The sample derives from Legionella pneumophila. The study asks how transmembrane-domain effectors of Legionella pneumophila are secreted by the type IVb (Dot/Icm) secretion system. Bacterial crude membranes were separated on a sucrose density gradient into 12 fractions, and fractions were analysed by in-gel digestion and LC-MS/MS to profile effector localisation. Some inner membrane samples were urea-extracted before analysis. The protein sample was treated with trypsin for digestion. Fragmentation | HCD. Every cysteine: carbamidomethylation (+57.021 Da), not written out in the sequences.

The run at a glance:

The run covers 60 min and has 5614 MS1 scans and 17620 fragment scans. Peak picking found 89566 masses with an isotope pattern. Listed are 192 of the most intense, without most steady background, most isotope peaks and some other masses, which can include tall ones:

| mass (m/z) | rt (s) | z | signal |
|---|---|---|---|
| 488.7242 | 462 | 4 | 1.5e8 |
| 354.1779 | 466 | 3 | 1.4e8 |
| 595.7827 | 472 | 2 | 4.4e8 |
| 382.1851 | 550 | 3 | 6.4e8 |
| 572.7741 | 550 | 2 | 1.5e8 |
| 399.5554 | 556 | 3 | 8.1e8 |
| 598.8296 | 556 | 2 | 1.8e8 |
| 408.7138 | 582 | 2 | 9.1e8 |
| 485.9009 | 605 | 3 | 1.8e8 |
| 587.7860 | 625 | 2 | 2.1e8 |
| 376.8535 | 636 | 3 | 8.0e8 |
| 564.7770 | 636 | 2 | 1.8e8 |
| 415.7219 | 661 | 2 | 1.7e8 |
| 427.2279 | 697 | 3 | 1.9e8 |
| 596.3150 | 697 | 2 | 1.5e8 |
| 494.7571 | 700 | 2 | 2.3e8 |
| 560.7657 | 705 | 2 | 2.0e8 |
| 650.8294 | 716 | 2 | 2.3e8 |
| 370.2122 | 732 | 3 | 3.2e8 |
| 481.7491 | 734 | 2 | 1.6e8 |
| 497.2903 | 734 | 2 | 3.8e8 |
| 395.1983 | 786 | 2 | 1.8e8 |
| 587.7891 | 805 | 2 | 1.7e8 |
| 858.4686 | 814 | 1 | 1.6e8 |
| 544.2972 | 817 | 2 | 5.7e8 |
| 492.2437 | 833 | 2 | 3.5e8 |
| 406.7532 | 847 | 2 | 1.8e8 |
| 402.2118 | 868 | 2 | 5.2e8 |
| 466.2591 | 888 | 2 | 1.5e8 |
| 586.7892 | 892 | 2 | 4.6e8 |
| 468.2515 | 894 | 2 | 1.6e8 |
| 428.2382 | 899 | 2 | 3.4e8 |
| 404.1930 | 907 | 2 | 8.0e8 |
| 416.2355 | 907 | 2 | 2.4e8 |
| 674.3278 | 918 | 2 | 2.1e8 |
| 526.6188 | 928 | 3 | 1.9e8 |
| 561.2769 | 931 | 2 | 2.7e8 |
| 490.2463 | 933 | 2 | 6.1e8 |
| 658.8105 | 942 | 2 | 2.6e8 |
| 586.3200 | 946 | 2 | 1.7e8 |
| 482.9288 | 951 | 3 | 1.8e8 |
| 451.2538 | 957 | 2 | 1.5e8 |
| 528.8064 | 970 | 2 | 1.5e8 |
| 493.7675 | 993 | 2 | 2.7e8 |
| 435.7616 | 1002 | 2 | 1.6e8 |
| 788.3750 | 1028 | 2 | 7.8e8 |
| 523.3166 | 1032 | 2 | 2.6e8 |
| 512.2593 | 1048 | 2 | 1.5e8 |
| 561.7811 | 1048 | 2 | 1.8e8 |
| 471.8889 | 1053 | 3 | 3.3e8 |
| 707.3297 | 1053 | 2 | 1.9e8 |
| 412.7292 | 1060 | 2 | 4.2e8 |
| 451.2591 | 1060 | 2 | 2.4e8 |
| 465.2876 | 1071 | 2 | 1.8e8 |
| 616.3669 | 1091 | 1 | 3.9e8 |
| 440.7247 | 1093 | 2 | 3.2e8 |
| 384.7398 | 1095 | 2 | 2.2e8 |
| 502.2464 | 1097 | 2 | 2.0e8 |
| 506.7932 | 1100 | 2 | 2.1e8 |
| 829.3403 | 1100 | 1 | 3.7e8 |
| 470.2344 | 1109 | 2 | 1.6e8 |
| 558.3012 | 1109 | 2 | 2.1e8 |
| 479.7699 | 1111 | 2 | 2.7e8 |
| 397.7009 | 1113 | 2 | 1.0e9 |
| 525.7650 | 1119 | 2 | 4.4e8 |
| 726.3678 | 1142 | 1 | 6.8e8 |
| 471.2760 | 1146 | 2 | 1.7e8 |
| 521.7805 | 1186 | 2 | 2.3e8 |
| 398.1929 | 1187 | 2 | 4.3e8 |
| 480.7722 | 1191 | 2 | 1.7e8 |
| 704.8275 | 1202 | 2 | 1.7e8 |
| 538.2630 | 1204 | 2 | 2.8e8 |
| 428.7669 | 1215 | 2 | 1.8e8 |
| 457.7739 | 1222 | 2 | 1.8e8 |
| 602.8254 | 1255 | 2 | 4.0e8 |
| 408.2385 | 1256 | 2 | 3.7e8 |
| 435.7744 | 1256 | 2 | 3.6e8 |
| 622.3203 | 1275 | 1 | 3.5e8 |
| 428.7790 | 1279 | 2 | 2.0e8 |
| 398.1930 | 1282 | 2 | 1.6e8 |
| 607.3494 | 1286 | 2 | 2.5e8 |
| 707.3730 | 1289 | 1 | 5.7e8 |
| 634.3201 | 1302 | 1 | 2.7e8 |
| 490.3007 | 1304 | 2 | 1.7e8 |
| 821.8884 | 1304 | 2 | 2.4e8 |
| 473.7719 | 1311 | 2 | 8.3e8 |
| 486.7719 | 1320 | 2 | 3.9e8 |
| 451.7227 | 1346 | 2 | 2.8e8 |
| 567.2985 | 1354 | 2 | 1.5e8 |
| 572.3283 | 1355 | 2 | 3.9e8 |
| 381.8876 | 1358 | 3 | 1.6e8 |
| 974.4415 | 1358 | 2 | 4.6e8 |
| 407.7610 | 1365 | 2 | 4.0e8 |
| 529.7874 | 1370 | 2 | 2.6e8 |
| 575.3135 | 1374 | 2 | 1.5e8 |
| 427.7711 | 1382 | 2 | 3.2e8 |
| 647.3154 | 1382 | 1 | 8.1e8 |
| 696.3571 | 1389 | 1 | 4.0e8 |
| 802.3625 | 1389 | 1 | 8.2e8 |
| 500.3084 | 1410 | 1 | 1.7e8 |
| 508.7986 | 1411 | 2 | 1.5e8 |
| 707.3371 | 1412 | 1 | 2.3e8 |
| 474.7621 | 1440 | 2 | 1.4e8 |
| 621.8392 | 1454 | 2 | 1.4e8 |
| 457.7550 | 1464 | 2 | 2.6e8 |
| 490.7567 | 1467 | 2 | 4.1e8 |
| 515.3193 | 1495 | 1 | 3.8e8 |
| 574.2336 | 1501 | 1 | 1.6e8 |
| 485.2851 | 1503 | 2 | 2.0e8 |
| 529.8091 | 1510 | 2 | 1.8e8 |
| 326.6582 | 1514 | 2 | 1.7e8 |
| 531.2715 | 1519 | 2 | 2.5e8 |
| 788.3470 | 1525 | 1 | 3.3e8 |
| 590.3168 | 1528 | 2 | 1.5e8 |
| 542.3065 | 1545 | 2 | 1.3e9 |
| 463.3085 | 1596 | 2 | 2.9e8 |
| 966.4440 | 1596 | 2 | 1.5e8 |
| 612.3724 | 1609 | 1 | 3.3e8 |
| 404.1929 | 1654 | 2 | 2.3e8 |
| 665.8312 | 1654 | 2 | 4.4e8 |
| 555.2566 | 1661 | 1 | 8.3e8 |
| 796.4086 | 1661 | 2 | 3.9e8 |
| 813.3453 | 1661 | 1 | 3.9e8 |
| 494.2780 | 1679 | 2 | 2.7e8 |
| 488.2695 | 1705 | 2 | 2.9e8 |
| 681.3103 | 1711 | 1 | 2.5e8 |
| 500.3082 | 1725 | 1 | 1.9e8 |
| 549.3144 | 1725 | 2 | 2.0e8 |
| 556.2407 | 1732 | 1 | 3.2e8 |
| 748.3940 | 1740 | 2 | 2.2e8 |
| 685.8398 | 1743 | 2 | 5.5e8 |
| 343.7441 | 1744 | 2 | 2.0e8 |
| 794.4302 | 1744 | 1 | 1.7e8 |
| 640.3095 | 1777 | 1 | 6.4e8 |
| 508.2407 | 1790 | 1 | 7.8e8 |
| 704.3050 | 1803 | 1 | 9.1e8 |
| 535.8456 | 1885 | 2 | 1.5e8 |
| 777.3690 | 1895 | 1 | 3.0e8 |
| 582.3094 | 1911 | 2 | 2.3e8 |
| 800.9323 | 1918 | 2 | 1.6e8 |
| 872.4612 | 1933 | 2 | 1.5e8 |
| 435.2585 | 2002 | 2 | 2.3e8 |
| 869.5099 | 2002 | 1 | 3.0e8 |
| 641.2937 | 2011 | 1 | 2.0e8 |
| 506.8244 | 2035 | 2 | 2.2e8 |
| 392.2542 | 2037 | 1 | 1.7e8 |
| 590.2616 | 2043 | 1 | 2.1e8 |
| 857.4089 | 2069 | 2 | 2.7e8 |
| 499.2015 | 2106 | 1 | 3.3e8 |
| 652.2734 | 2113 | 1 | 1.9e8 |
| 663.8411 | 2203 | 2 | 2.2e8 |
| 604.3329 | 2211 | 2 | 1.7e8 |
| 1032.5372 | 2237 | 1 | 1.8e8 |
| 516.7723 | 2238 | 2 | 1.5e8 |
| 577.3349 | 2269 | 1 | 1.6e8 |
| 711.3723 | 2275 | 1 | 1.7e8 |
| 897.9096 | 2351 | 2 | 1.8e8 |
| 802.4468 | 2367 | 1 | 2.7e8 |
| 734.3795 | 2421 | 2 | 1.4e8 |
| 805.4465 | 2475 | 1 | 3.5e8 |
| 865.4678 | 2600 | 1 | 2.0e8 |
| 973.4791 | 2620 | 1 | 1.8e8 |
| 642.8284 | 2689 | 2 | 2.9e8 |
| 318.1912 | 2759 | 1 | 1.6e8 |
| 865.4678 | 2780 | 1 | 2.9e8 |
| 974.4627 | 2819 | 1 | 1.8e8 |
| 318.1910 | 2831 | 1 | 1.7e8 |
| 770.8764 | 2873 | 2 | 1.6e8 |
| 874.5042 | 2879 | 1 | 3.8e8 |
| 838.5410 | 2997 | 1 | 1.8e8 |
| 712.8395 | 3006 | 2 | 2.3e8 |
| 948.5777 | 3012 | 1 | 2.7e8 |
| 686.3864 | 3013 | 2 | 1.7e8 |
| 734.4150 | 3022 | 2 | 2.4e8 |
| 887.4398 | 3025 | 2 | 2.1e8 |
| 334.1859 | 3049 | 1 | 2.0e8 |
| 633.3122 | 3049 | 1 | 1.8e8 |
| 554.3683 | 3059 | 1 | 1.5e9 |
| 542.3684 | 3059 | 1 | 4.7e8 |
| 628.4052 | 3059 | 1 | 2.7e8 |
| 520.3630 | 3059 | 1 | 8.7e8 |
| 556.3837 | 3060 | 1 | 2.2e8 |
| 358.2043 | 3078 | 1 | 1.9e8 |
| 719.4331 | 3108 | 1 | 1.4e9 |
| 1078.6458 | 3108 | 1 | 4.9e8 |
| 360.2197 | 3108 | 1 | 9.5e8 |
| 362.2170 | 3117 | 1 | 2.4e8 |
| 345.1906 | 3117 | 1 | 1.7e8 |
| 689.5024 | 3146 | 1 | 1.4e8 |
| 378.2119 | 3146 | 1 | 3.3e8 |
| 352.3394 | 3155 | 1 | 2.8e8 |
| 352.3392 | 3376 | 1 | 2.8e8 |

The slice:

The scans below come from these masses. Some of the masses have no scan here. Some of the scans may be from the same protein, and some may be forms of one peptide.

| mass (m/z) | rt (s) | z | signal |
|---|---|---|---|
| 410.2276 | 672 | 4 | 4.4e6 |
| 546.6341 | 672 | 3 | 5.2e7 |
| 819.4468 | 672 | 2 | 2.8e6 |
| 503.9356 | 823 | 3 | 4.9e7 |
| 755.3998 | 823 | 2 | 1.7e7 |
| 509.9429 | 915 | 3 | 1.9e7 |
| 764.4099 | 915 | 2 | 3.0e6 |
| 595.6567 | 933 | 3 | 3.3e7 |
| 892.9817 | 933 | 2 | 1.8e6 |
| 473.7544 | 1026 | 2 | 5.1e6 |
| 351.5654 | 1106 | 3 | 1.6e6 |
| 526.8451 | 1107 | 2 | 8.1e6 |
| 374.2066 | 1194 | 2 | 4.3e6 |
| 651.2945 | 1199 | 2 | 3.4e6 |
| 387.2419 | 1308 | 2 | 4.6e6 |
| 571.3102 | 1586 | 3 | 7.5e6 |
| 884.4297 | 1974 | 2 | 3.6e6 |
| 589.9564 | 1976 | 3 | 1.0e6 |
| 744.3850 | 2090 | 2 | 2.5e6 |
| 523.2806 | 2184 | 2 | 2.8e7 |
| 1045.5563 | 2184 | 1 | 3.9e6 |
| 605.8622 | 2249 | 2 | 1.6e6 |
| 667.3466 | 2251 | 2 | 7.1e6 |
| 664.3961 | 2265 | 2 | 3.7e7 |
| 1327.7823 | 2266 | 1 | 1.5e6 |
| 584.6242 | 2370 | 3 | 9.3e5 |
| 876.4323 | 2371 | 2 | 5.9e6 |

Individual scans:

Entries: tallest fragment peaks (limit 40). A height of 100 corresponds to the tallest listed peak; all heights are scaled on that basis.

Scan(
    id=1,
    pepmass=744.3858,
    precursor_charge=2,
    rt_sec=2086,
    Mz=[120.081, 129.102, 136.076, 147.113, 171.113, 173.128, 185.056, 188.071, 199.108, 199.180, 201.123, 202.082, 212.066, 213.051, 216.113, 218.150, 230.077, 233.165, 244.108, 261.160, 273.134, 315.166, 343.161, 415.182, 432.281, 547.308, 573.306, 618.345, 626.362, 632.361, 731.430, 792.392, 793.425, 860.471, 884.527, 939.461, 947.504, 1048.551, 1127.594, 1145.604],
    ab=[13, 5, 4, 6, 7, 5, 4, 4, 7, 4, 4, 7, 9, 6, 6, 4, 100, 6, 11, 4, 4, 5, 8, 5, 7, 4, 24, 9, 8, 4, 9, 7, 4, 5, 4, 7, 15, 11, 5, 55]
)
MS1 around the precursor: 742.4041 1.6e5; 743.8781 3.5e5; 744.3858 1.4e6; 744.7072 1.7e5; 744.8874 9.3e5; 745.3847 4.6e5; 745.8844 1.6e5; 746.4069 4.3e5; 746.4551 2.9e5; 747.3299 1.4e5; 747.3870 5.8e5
Best hit: DNLPTSEIADTLAK
Est. probability: 99%
Other contenders: n/a
Peak annotations: {"b2": 230.077, "y11": 1145.604, "y11^2": 573.306, "y9": 947.504, "y10": 1048.551, "y7": 731.430, "y6": 618.345, "b2-H2O": 212.066, "b3": 343.161, "internal-PT": 199.108, "internal-PT-CO": 171.113, "y4": 432.281, "a2": 202.082, "y1": 147.113, "b2-NH3": 213.051, "y1-H2O": 129.102, "y8": 860.471, "a3": 315.166, "y11-H2O": 1127.594, "internal-PTSE": 415.182, "y5": 547.308, "y2": 218.150, "y2-NH3": 201.123}

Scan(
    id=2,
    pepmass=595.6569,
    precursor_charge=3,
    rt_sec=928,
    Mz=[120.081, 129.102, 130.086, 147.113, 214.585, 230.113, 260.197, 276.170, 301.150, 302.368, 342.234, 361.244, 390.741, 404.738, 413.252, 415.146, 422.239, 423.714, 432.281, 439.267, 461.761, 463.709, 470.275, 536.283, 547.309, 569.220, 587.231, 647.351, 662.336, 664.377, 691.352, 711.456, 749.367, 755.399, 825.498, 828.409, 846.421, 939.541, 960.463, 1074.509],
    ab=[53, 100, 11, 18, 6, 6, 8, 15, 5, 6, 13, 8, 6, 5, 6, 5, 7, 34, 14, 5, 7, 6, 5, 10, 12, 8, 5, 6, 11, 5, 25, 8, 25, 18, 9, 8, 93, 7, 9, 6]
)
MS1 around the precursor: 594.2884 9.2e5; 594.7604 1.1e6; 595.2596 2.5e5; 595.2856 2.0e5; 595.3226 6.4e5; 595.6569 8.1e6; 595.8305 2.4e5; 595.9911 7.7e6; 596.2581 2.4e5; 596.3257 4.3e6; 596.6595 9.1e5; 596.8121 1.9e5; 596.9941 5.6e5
Best hit: FKKPPINNPSDDATIK
Est. probability: 99%
Other contenders: n/a
Peak annotations: {"y1-H2O": 129.102, "y8": 846.421, "Imm-F": 120.081, "y8^2": 423.714, "y7": 749.367, "y13^2": 691.352, "y1": 147.113, "y14^2": 755.399, "b2": 276.170, "y4": 432.281, "y5": 547.309, "y6": 662.336, "y1-NH3": 130.086, "internal-PPINN": 536.283, "y9": 960.463, "b7": 825.498, "y2": 260.197, "y8-H2O": 828.409, "b6": 711.456, "y3": 361.244, "b8": 939.541, "b8-NH3^2": 461.761, "internal-PPIN": 422.239, "b7^2": 413.252, "y10": 1074.509, "b7-NH3^2": 404.738, "b8^2": 470.275, "internal-PSDDAT": 587.231, "internal-PSDD": 415.146}

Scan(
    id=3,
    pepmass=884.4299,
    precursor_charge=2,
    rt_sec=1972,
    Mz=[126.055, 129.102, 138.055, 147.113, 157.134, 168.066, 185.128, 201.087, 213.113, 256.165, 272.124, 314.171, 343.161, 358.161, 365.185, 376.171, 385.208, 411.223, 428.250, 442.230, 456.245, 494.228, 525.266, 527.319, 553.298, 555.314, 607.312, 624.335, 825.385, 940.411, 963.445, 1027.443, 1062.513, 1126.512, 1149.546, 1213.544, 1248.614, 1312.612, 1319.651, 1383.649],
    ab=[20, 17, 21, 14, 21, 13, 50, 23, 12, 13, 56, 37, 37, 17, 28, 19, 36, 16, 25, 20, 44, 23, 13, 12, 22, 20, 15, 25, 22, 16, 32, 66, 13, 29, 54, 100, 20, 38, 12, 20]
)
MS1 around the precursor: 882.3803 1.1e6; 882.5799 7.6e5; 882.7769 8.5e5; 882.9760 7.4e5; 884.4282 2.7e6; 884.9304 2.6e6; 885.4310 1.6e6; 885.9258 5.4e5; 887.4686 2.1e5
Best hit: LAEAAVSVSDSMLEM(+15.99)AK
Est. probability: 99%
Other contenders: n/a
Peak annotations: {"y11": 1213.544, "y9": 1027.443, "internal-AEA": 272.124, "y11-CH4SO": 1149.546, "b2": 185.128, "b5": 456.245, "y12": 1312.612, "b3": 314.171, "internal-AEAA": 343.161, "b4": 385.208, "y9-CH4SO": 963.445, "y10": 1126.512, "y3": 365.185, "a5": 428.250, "b7-H2O": 624.335, "internal-AE": 201.087, "y4": 494.228, "y7": 825.385, "a2": 157.134, "y12-CH4SO": 1248.614, "y13": 1383.649, "b6": 555.314, "y1-H2O": 129.102, "y8": 940.411, "y5": 607.312, "y1": 147.113, "y10-CH4SO": 1062.513, "a6": 527.319, "y13-CH4SO": 1319.651}

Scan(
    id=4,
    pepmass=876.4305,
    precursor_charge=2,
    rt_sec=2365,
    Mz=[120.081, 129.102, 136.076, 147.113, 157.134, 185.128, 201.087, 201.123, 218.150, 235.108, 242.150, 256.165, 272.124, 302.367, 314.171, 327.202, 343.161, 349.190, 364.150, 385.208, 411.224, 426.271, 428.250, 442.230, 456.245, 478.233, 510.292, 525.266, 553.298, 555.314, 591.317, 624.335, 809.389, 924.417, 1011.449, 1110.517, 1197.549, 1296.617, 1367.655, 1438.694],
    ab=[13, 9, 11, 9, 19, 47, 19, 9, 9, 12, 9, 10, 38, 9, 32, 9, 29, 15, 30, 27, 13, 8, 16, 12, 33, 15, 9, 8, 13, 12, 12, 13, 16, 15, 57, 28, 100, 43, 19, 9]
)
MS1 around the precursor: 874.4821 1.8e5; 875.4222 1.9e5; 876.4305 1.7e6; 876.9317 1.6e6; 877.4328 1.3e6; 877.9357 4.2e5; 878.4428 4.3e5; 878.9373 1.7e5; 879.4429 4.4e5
Against scan 3, this peptide measures about 16.00 Da lighter. Shared peaks include scan 3's b2, b3, b4, b5, b6 and y1. Shifted by that mass: scan 3's y3 to 349.190, y4 to 478.233, y5 to 591.317, y7 to 809.389, y8 to 924.417.
Best hit: LAEAAVSVSDSMLEMAK
Est. probability: 99%
Other contenders: n/a
Peak annotations: {"y11": 1197.549, "y9": 1011.449, "b2": 185.128, "y12": 1296.617, "internal-AEA": 272.124, "b5": 456.245, "b3": 314.171, "internal-AEAA": 343.161, "y10": 1110.517, "b4": 385.208, "y13": 1367.655, "a2": 157.134, "internal-AE": 201.087, "y7": 809.389, "a5": 428.250, "y3": 349.190, "y8": 924.417, "y4": 478.233, "b7-H2O": 624.335, "b6": 555.314, "y5": 591.317, "internal-AAV": 242.150, "y2-NH3": 201.123, "y1-H2O": 129.102, "y2": 218.150, "y1": 147.113, "y14": 1438.694}

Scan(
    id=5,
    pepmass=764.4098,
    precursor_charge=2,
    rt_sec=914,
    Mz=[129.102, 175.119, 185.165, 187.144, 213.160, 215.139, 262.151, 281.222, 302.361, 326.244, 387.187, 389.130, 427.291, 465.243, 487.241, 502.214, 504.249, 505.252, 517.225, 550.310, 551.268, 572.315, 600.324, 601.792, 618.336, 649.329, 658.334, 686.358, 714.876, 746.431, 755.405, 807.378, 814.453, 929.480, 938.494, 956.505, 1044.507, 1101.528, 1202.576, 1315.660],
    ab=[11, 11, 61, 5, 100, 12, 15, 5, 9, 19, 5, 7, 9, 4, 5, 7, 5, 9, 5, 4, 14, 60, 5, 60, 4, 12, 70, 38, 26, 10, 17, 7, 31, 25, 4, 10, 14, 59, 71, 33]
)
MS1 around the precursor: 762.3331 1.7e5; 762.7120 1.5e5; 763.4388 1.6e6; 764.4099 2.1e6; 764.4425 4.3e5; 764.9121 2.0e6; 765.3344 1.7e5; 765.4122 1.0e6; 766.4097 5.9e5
Best hit: VLLTGDDKNPNVSR
Est. probability: 99%
Other contenders: n/a
Peak annotations: {"b2": 213.160, "y11": 1202.576, "y12^2": 658.334, "a2": 185.165, "y11^2": 601.792, "y5": 572.315, "y10": 1101.528, "y6": 686.358, "y12": 1315.660, "y7": 814.453, "y13^2": 714.876, "y8": 929.480, "b3": 326.244, "parent-H2O^2": 755.405, "y2": 262.151, "y10^2": 551.268, "y9": 1044.507, "internal-LT": 215.139, "y12-H2O^2": 649.329, "y1": 175.119, "b9": 956.505, "b4": 427.291, "internal-TGDD": 389.130, "internal-LTGD": 387.187, "internal-LT-CO": 187.144, "y8^2": 465.243, "b9-H2O": 938.494}

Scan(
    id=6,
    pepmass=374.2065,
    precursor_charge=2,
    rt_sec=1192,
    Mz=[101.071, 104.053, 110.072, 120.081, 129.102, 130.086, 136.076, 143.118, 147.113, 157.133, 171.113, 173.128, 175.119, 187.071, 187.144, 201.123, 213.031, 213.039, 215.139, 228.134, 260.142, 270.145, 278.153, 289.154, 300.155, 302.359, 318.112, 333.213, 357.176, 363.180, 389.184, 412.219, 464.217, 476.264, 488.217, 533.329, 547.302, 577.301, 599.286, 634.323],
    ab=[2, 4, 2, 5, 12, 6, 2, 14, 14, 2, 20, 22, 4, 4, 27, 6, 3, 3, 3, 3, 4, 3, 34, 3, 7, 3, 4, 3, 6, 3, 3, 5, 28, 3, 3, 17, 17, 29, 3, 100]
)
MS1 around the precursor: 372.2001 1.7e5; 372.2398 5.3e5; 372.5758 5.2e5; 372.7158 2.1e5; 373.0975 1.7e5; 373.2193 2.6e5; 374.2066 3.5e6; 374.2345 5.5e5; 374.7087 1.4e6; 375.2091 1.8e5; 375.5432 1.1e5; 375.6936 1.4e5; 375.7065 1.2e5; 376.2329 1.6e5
Best hit: LGAVMEK
Est. probability: 65%
Other contenders: LGAVEMK (prob. 10%)
The order of two neighbouring residues is in doubt.
Peak annotations (first sequence): {"y6": 634.323, "y5": 577.301, "b2": 171.113, "y1": 147.113, "a2": 143.118, "y1-H2O": 129.102, "y1-NH3": 130.086, "Imm-M": 104.053, "y3-H2O": 389.184, "y5^2": 289.154, "internal-GAV": 228.134}

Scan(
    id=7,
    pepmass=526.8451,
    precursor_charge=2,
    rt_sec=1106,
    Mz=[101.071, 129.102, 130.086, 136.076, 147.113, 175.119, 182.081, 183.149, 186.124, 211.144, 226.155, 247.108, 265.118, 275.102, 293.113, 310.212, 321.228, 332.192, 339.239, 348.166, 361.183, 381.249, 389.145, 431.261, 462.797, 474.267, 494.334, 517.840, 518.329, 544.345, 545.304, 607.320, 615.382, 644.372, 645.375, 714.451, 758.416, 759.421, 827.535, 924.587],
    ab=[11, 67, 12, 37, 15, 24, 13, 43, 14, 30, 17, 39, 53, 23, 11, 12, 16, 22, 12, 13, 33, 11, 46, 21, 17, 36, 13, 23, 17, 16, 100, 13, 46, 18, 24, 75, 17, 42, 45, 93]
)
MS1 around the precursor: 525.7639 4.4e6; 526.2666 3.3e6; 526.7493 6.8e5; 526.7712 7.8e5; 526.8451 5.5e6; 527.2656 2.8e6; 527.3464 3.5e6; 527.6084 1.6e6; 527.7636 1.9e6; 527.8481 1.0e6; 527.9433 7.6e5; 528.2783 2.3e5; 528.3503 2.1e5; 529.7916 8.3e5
Best hit: KPIVAIVGGAK
Est. probability: 99%
Other contenders: n/a
Peak annotations: {"y10": 924.587, "y8": 714.451, "y1-H2O": 129.102, "y7": 615.382, "y9": 827.535, "parent-H2O^2": 517.840, "y4": 332.192, "y5": 431.261, "b2": 226.155, "y10^2": 462.797, "parent-NH3^2": 518.329, "y6": 544.345, "b3-H2O": 321.228, "y1": 147.113, "internal-PIVAI": 494.334, "internal-PIV": 310.212, "b3": 339.239, "y1-NH3": 130.086, "b8-NH3^2": 381.249}
Probably mixed in: EYNVALGER/2 at m/z 525.76, with y1 175.119, b2 293.113, y3 361.183, y4 474.267, y5 545.304, y6 644.372, y7 758.416

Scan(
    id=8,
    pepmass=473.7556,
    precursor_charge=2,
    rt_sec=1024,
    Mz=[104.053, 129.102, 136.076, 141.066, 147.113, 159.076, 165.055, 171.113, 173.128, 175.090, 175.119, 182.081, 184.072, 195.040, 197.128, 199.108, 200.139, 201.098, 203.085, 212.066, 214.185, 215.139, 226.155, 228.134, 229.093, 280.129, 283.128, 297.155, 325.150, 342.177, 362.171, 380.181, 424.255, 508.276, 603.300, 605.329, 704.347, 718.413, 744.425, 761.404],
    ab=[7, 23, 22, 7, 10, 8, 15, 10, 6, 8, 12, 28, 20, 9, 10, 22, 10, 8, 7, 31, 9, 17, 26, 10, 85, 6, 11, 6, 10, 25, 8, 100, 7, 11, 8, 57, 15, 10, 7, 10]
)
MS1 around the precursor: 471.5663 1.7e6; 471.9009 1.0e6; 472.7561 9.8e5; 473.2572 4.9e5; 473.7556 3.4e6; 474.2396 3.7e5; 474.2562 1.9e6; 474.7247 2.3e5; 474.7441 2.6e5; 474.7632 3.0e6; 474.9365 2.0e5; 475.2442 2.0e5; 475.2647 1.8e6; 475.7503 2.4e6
Best hit: MAVQELGAK
Est. probability: 30%
Other contenders: LNNPDFVK (prob. 30%)
More than one sequence is compatible with the scan.
Peak annotations (first sequence): {"y1-H2O": 129.102, "y1": 147.113, "y2-H2O": 200.139, "a2": 175.090, "b2": 203.085, "y7": 744.425, "Imm-M": 104.053}

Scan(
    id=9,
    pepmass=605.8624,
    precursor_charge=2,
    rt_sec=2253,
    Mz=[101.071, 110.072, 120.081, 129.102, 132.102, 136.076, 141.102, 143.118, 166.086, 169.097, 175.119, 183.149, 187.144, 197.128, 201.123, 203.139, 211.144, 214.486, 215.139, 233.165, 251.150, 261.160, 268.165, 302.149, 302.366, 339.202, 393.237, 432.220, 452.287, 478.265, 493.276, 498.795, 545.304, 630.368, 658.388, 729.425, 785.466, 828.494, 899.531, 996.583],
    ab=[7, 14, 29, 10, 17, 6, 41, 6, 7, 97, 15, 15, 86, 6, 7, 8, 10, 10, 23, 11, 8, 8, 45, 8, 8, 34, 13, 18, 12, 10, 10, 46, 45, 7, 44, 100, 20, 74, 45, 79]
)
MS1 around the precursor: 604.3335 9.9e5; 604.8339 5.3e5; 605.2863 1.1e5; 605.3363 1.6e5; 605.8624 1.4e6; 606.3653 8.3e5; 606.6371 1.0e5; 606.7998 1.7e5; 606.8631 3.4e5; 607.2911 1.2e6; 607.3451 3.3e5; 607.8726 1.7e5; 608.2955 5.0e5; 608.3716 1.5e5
Best hit: TLPAVAILQER
Est. probability: 99%
Other contenders: n/a
Peak annotations: {"y6": 729.425, "internal-PA": 169.097, "a2": 187.144, "y9": 996.583, "y7": 828.494, "y9^2": 498.795, "y8": 899.531, "y4": 545.304, "internal-PAV": 268.165, "y5": 658.388, "internal-PA-CO": 141.102, "internal-PAVA": 339.202, "b2": 215.139, "y3": 432.220, "internal-LP-CO": 183.149, "y1": 175.119, "internal-PAVAI": 452.287, "internal-LP": 211.144, "Imm-Q": 101.071, "b2-H2O": 197.128}

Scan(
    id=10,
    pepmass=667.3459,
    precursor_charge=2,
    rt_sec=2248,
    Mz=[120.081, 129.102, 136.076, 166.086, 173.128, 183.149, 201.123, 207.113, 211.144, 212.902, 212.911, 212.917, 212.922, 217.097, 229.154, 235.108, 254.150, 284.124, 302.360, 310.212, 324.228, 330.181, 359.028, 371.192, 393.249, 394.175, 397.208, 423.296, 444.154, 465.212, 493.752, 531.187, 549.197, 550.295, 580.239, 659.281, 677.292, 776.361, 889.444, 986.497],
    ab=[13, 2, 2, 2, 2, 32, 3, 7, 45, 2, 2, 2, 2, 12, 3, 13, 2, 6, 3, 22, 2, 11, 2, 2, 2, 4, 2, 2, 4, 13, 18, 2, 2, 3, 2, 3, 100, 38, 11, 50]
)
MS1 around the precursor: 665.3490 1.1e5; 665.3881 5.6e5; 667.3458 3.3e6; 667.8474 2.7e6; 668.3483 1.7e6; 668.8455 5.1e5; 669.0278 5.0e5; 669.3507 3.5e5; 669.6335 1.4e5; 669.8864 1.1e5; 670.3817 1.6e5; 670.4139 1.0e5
Best hit: FSLPIVPDACSK
Est. probability: 99%
Other contenders: n/a
Peak annotations: {"y6": 677.292, "y9": 986.497, "internal-LP": 211.144, "y7": 776.361, "internal-LP-CO": 183.149, "internal-PIV": 310.212, "y9^2": 493.752, "Imm-F": 120.081, "b2": 235.108, "y4": 465.212, "b2-H2O": 217.097, "b3-H2O": 330.181, "y8": 889.444, "a2": 207.113, "internal-PDA": 284.124, "internal-PDAC": 444.154, "y3": 394.175, "y6-H2O": 659.281, "internal-SL": 201.123, "y10^2": 550.295, "internal-LPI": 324.228, "internal-LPIV": 423.296, "y1-H2O": 129.102, "internal-PDACS": 531.187, "y5": 580.239, "internal-SL-CO": 173.128}

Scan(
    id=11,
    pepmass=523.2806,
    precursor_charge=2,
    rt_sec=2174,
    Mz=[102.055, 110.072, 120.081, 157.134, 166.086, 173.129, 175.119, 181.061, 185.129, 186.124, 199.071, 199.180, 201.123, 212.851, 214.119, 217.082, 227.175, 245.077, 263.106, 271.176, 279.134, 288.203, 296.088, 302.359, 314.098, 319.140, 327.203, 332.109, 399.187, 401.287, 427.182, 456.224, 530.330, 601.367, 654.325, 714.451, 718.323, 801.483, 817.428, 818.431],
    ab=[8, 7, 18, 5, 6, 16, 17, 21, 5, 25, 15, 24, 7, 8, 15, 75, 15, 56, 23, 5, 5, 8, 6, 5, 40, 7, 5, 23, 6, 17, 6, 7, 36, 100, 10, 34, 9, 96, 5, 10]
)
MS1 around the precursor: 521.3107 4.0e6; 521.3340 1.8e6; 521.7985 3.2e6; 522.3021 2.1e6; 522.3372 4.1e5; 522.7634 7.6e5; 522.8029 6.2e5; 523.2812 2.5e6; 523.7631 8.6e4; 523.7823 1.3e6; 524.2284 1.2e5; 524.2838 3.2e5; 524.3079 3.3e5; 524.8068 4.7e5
Best hit: DESLAEILR
Est. probability: 99%
Other contenders: n/a
Peak annotations: {"y5": 601.367, "y7": 801.483, "a2": 217.082, "b2": 245.077, "b3-H2O": 314.098, "y4": 530.330, "y6": 714.451, "internal-IL-CO": 199.180, "b3": 332.109, "y3": 401.287, "y1": 175.119, "internal-SL-CO": 173.129, "internal-IL": 227.175, "y2": 288.203, "Imm-E": 102.055, "internal-SL": 201.123, "b4-H2O": 427.182, "internal-LA-CO": 157.134, "y2-NH3": 271.176, "internal-LA": 185.129}

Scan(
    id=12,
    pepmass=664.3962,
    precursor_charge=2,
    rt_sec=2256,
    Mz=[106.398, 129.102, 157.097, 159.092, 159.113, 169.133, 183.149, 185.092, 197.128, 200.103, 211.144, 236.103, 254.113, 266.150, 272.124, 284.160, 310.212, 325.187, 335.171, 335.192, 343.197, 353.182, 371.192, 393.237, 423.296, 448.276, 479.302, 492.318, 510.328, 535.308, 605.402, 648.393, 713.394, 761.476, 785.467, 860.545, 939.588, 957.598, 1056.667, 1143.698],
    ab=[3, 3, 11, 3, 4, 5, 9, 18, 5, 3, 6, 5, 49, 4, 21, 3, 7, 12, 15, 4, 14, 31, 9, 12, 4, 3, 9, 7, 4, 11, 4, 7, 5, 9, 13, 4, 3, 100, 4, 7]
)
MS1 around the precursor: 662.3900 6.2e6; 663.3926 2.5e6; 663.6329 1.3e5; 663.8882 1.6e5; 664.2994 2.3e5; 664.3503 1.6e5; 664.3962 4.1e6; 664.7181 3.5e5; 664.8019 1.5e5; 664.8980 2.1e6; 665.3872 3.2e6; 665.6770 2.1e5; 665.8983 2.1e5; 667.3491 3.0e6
Best hit: SPSVPVLISISTK
Est. probability: 99%
Other contenders: n/a
Peak annotations: {"y9": 957.598, "b3-H2O": 254.113, "b4-H2O": 353.182, "b3": 272.124, "b2": 185.092, "a4": 343.197, "a2": 157.097, "y5": 535.308, "y7": 761.476, "b4": 371.192, "y9^2": 479.302, "y6": 648.393, "y11": 1143.698, "internal-PVL": 310.212, "internal-VP": 197.128, "internal-VP-CO": 169.133, "y8": 860.545, "internal-PVLIS": 510.328, "y3": 335.192, "internal-PSV-H2O": 266.150, "internal-PVLI": 423.296, "y10": 1056.667, "y4": 448.276, "y9-H2O": 939.588, "internal-PSV": 284.160, "y1-H2O": 129.102}

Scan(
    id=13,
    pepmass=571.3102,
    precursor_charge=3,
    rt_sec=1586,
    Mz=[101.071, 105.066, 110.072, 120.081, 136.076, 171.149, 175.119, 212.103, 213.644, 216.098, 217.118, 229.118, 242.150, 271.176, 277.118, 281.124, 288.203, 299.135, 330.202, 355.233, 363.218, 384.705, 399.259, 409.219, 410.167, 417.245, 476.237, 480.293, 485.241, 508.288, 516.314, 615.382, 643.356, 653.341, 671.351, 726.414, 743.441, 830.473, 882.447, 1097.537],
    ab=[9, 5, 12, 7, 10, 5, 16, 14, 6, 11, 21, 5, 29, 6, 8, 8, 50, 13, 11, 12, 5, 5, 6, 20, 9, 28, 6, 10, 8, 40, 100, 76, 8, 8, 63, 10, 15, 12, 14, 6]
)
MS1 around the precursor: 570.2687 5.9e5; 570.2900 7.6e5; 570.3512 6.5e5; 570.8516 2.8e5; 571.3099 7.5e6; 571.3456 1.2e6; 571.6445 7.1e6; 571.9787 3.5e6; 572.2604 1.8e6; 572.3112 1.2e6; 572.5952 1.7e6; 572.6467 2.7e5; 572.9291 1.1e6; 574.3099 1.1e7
Best hit: ASIHVYPNSQVVELR
Est. probability: 99%
Other contenders: n/a
Peak annotations: {"y4": 516.314, "y5": 615.382, "b6": 671.351, "y2": 288.203, "b5": 508.288, "y3": 417.245, "b4": 409.219, "y1": 175.119, "y6": 743.441, "internal-PN": 212.103, "b8": 882.447, "internal-PNS": 299.135, "y7": 830.473, "Imm-H": 110.072, "internal-SQ": 216.098, "y6-NH3": 726.414, "Imm-Y": 136.076, "a5": 480.293, "Imm-Q": 101.071, "b6-H2O": 653.341, "b9^2": 485.241, "a6": 643.356, "internal-PNS-H2O": 281.124, "b10": 1097.537, "b9-H2O^2": 476.237, "y2-NH3": 271.176, "b7^2": 384.705, "y6-H2O^2": 363.218, "internal-VE": 229.118}

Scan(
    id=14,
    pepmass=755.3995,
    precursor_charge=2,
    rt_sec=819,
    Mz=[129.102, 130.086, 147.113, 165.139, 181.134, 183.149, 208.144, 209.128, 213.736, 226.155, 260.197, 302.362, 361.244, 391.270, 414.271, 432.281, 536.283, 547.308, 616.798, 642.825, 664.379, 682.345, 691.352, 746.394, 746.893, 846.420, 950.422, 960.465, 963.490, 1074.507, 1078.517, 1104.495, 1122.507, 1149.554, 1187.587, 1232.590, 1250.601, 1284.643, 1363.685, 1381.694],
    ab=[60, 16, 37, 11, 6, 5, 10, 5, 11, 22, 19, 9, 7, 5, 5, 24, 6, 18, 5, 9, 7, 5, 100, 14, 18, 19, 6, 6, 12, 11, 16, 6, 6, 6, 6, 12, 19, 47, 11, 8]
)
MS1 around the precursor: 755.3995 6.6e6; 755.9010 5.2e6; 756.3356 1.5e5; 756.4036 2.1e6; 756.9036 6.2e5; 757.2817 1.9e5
Against scan 2, this peptide measures about 275.16 Da lighter. The peaks in common include scan 2's y2, y3, y4, y5, y8, y9, y10 and y13^2. Shifted by that mass: that scan's b8 to 664.379 (b6 here).
Best hit: KPPINNPSDDATIK
Est. probability: 99%
Other contenders: n/a
Peak annotations: {"y13^2": 691.352, "y1-H2O": 129.102, "y12": 1284.643, "y1": 147.113, "y4": 432.281, "b2": 226.155, "y2": 260.197, "y8": 846.420, "b12": 1250.601, "parent-H2O^2 13C": 746.893, "y5": 547.308, "b10": 1078.517, "y1-NH3": 130.086, "parent-H2O^2": 746.394, "b12-H2O": 1232.590, "b9": 963.490, "b13": 1363.685, "y10": 1074.507, "b2-H2O": 208.144, "y12^2": 642.825, "y13": 1381.694, "b6": 664.379, "y3": 361.244, "y11": 1187.587, "internal-PPINN": 536.283, "b11": 1149.554, "y9": 960.465, "b13^2": 682.345, "b2-NH3": 209.128, "b12-H2O^2": 616.798, "y4-H2O": 414.271}

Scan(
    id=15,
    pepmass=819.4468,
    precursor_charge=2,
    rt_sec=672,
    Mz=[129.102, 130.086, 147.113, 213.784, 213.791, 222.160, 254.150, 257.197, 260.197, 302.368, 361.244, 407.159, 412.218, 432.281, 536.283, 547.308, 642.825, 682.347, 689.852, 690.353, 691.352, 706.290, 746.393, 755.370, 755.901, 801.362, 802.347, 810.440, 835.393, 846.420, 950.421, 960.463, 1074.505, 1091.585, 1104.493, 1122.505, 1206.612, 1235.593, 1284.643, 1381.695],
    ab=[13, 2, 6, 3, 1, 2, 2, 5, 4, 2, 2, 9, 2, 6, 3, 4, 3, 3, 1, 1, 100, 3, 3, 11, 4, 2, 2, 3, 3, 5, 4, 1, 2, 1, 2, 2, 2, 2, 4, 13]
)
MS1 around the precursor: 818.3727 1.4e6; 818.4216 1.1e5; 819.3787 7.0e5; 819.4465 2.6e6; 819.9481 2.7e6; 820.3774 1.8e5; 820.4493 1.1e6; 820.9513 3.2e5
Against scan 14, this peptide measures about 128.09 Da heavier. Shared peaks include that scan's y5, y8, y9, y10, y12, y12^2, y13 and y13^2. Moved by the same mass, divided by the ion's charge: that scan's b9 to 1091.585 (b10 here), b10 to 1206.612 (b11 here), b13^2 to 746.393 (b14^2 here).
Best hit: KKPPINNPSDDATIK
Est. probability: 99%
Other contenders: n/a
Peak annotations: {"y13^2": 691.352, "y1-H2O": 129.102, "y13": 1381.695, "y1": 147.113, "y4": 432.281, "y8": 846.420, "b2": 257.197, "y5": 547.308, "y2": 260.197, "y12": 1284.643, "b14^2": 746.393, "y13-H2O^2": 682.347, "internal-PPINN": 536.283, "y12^2": 642.825, "parent-H2O^2": 810.440, "b11": 1206.612, "y3": 361.244, "y10": 1074.505, "y1-NH3": 130.086, "b13^2 13C": 690.353, "b10": 1091.585, "b13^2": 689.852, "y9": 960.463}

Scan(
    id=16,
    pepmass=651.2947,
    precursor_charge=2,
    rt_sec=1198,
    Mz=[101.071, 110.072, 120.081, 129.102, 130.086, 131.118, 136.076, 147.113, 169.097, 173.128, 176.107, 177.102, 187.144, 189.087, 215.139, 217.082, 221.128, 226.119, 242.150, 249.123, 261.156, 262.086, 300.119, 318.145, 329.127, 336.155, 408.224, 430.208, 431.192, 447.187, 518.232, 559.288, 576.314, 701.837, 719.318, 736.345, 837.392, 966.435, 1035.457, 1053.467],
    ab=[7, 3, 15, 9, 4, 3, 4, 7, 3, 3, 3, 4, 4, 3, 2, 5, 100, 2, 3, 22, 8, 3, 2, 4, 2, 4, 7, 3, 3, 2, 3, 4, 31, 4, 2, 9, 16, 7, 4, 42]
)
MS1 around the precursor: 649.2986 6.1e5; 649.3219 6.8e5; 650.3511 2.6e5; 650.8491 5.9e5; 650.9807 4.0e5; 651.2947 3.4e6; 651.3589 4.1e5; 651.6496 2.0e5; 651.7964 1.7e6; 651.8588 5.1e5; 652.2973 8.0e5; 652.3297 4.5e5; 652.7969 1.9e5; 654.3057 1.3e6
Best hit: TFSETCPAFNK
Est. probability: 99%
Other contenders: n/a
Peak annotations: {"a2": 221.128, "y9": 1053.467, "y5": 576.314, "b2": 249.123, "y7": 837.392, "Imm-F": 120.081, "y1-H2O": 129.102, "y6": 736.345, "y2": 261.156, "y1": 147.113, "y3": 408.224, "y8": 966.435, "internal-SE": 217.082, "b3-H2O": 318.145, "y1-NH3": 130.086, "y9-H2O": 1035.457, "b3": 336.155, "y5-NH3": 559.288, "internal-PA": 169.097, "internal-PAFN": 430.208, "y9-H2O^2": 518.232, "internal-TC": 262.086, "internal-SE-CO": 189.087, "y6-NH3": 719.318, "b4-H2O": 447.187, "internal-CPA": 329.127}

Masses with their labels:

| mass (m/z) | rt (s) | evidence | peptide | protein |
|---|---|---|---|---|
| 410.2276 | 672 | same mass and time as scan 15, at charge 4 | KKPPINNPSDDATIK | dotD |
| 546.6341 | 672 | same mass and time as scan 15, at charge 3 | KKPPINNPSDDATIK | dotD |
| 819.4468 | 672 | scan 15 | KKPPINNPSDDATIK | dotD |
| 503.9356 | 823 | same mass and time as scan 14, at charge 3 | KPPINNPSDDATIK | dotD |
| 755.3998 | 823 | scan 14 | KPPINNPSDDATIK | dotD |
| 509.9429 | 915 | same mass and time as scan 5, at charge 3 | VLLTGDDKNPNVSR | nuoM |
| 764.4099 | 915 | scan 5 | VLLTGDDKNPNVSR | nuoM |
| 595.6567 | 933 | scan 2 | FKKPPINNPSDDATIK | dotD |
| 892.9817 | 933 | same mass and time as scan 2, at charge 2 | FKKPPINNPSDDATIK | dotD |
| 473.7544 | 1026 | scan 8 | MAVQELGAK (only a guess) | Amino acid dehydrogenase (O85768), if the peptide is right |
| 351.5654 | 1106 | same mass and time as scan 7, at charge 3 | KPIVAIVGGAK | pgk |
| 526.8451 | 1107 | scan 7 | KPIVAIVGGAK | pgk |
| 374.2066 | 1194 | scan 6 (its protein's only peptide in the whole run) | LGAVMEK (uncertain) | Uncharacterized protein (A0AAN5R693), if the peptide is right (rests on one peptide) |
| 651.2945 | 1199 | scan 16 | TFSETCPAFNK | pgk |
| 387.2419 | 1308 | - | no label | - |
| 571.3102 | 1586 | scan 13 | ASIHVYPNSQVVELR | dotD |
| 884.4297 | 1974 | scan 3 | LAEAAVSVSDSMLEM(+15.99)AK | dotD |
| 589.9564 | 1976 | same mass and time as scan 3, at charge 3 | LAEAAVSVSDSMLEM(+15.99)AK | dotD |
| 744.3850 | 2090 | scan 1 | DNLPTSEIADTLAK | Amino acid dehydrogenase (O85768) |
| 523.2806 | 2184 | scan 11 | DESLAEILR | dotD |
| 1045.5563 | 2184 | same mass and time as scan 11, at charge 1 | DESLAEILR | dotD |
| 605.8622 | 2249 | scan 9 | TLPAVAILQER | pgk |
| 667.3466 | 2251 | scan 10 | FSLPIVPDACSK | nuoM |
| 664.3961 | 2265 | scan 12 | SPSVPVLISISTK | dotD |
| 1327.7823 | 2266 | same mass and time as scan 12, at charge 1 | SPSVPVLISISTK | dotD |
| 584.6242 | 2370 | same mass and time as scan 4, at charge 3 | LAEAAVSVSDSMLEMAK | dotD |
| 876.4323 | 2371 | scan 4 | LAEAAVSVSDSMLEMAK | dotD |

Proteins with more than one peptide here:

- Scans 2, 3, 4, 11, 12, 13, 14 and 15: 7 peptides of DotD (dotD, O52183). These scans cover residues 25-57, 112-133 and 143-157 of its 163 residues.
- Scans 5 and 10: 2 peptides of NADH-quinone oxidoreductase subunit M (nuoM, A0A128Z7E7). These scans cover residues 19-32 and 260-271 of its 501 residues.
- Scans 7, 9 and 16: 3 peptides of Phosphoglycerate kinase (pgk, Q5ZZ74). These scans cover residues 183-193, 267-277 and 379-389 of its 396 residues.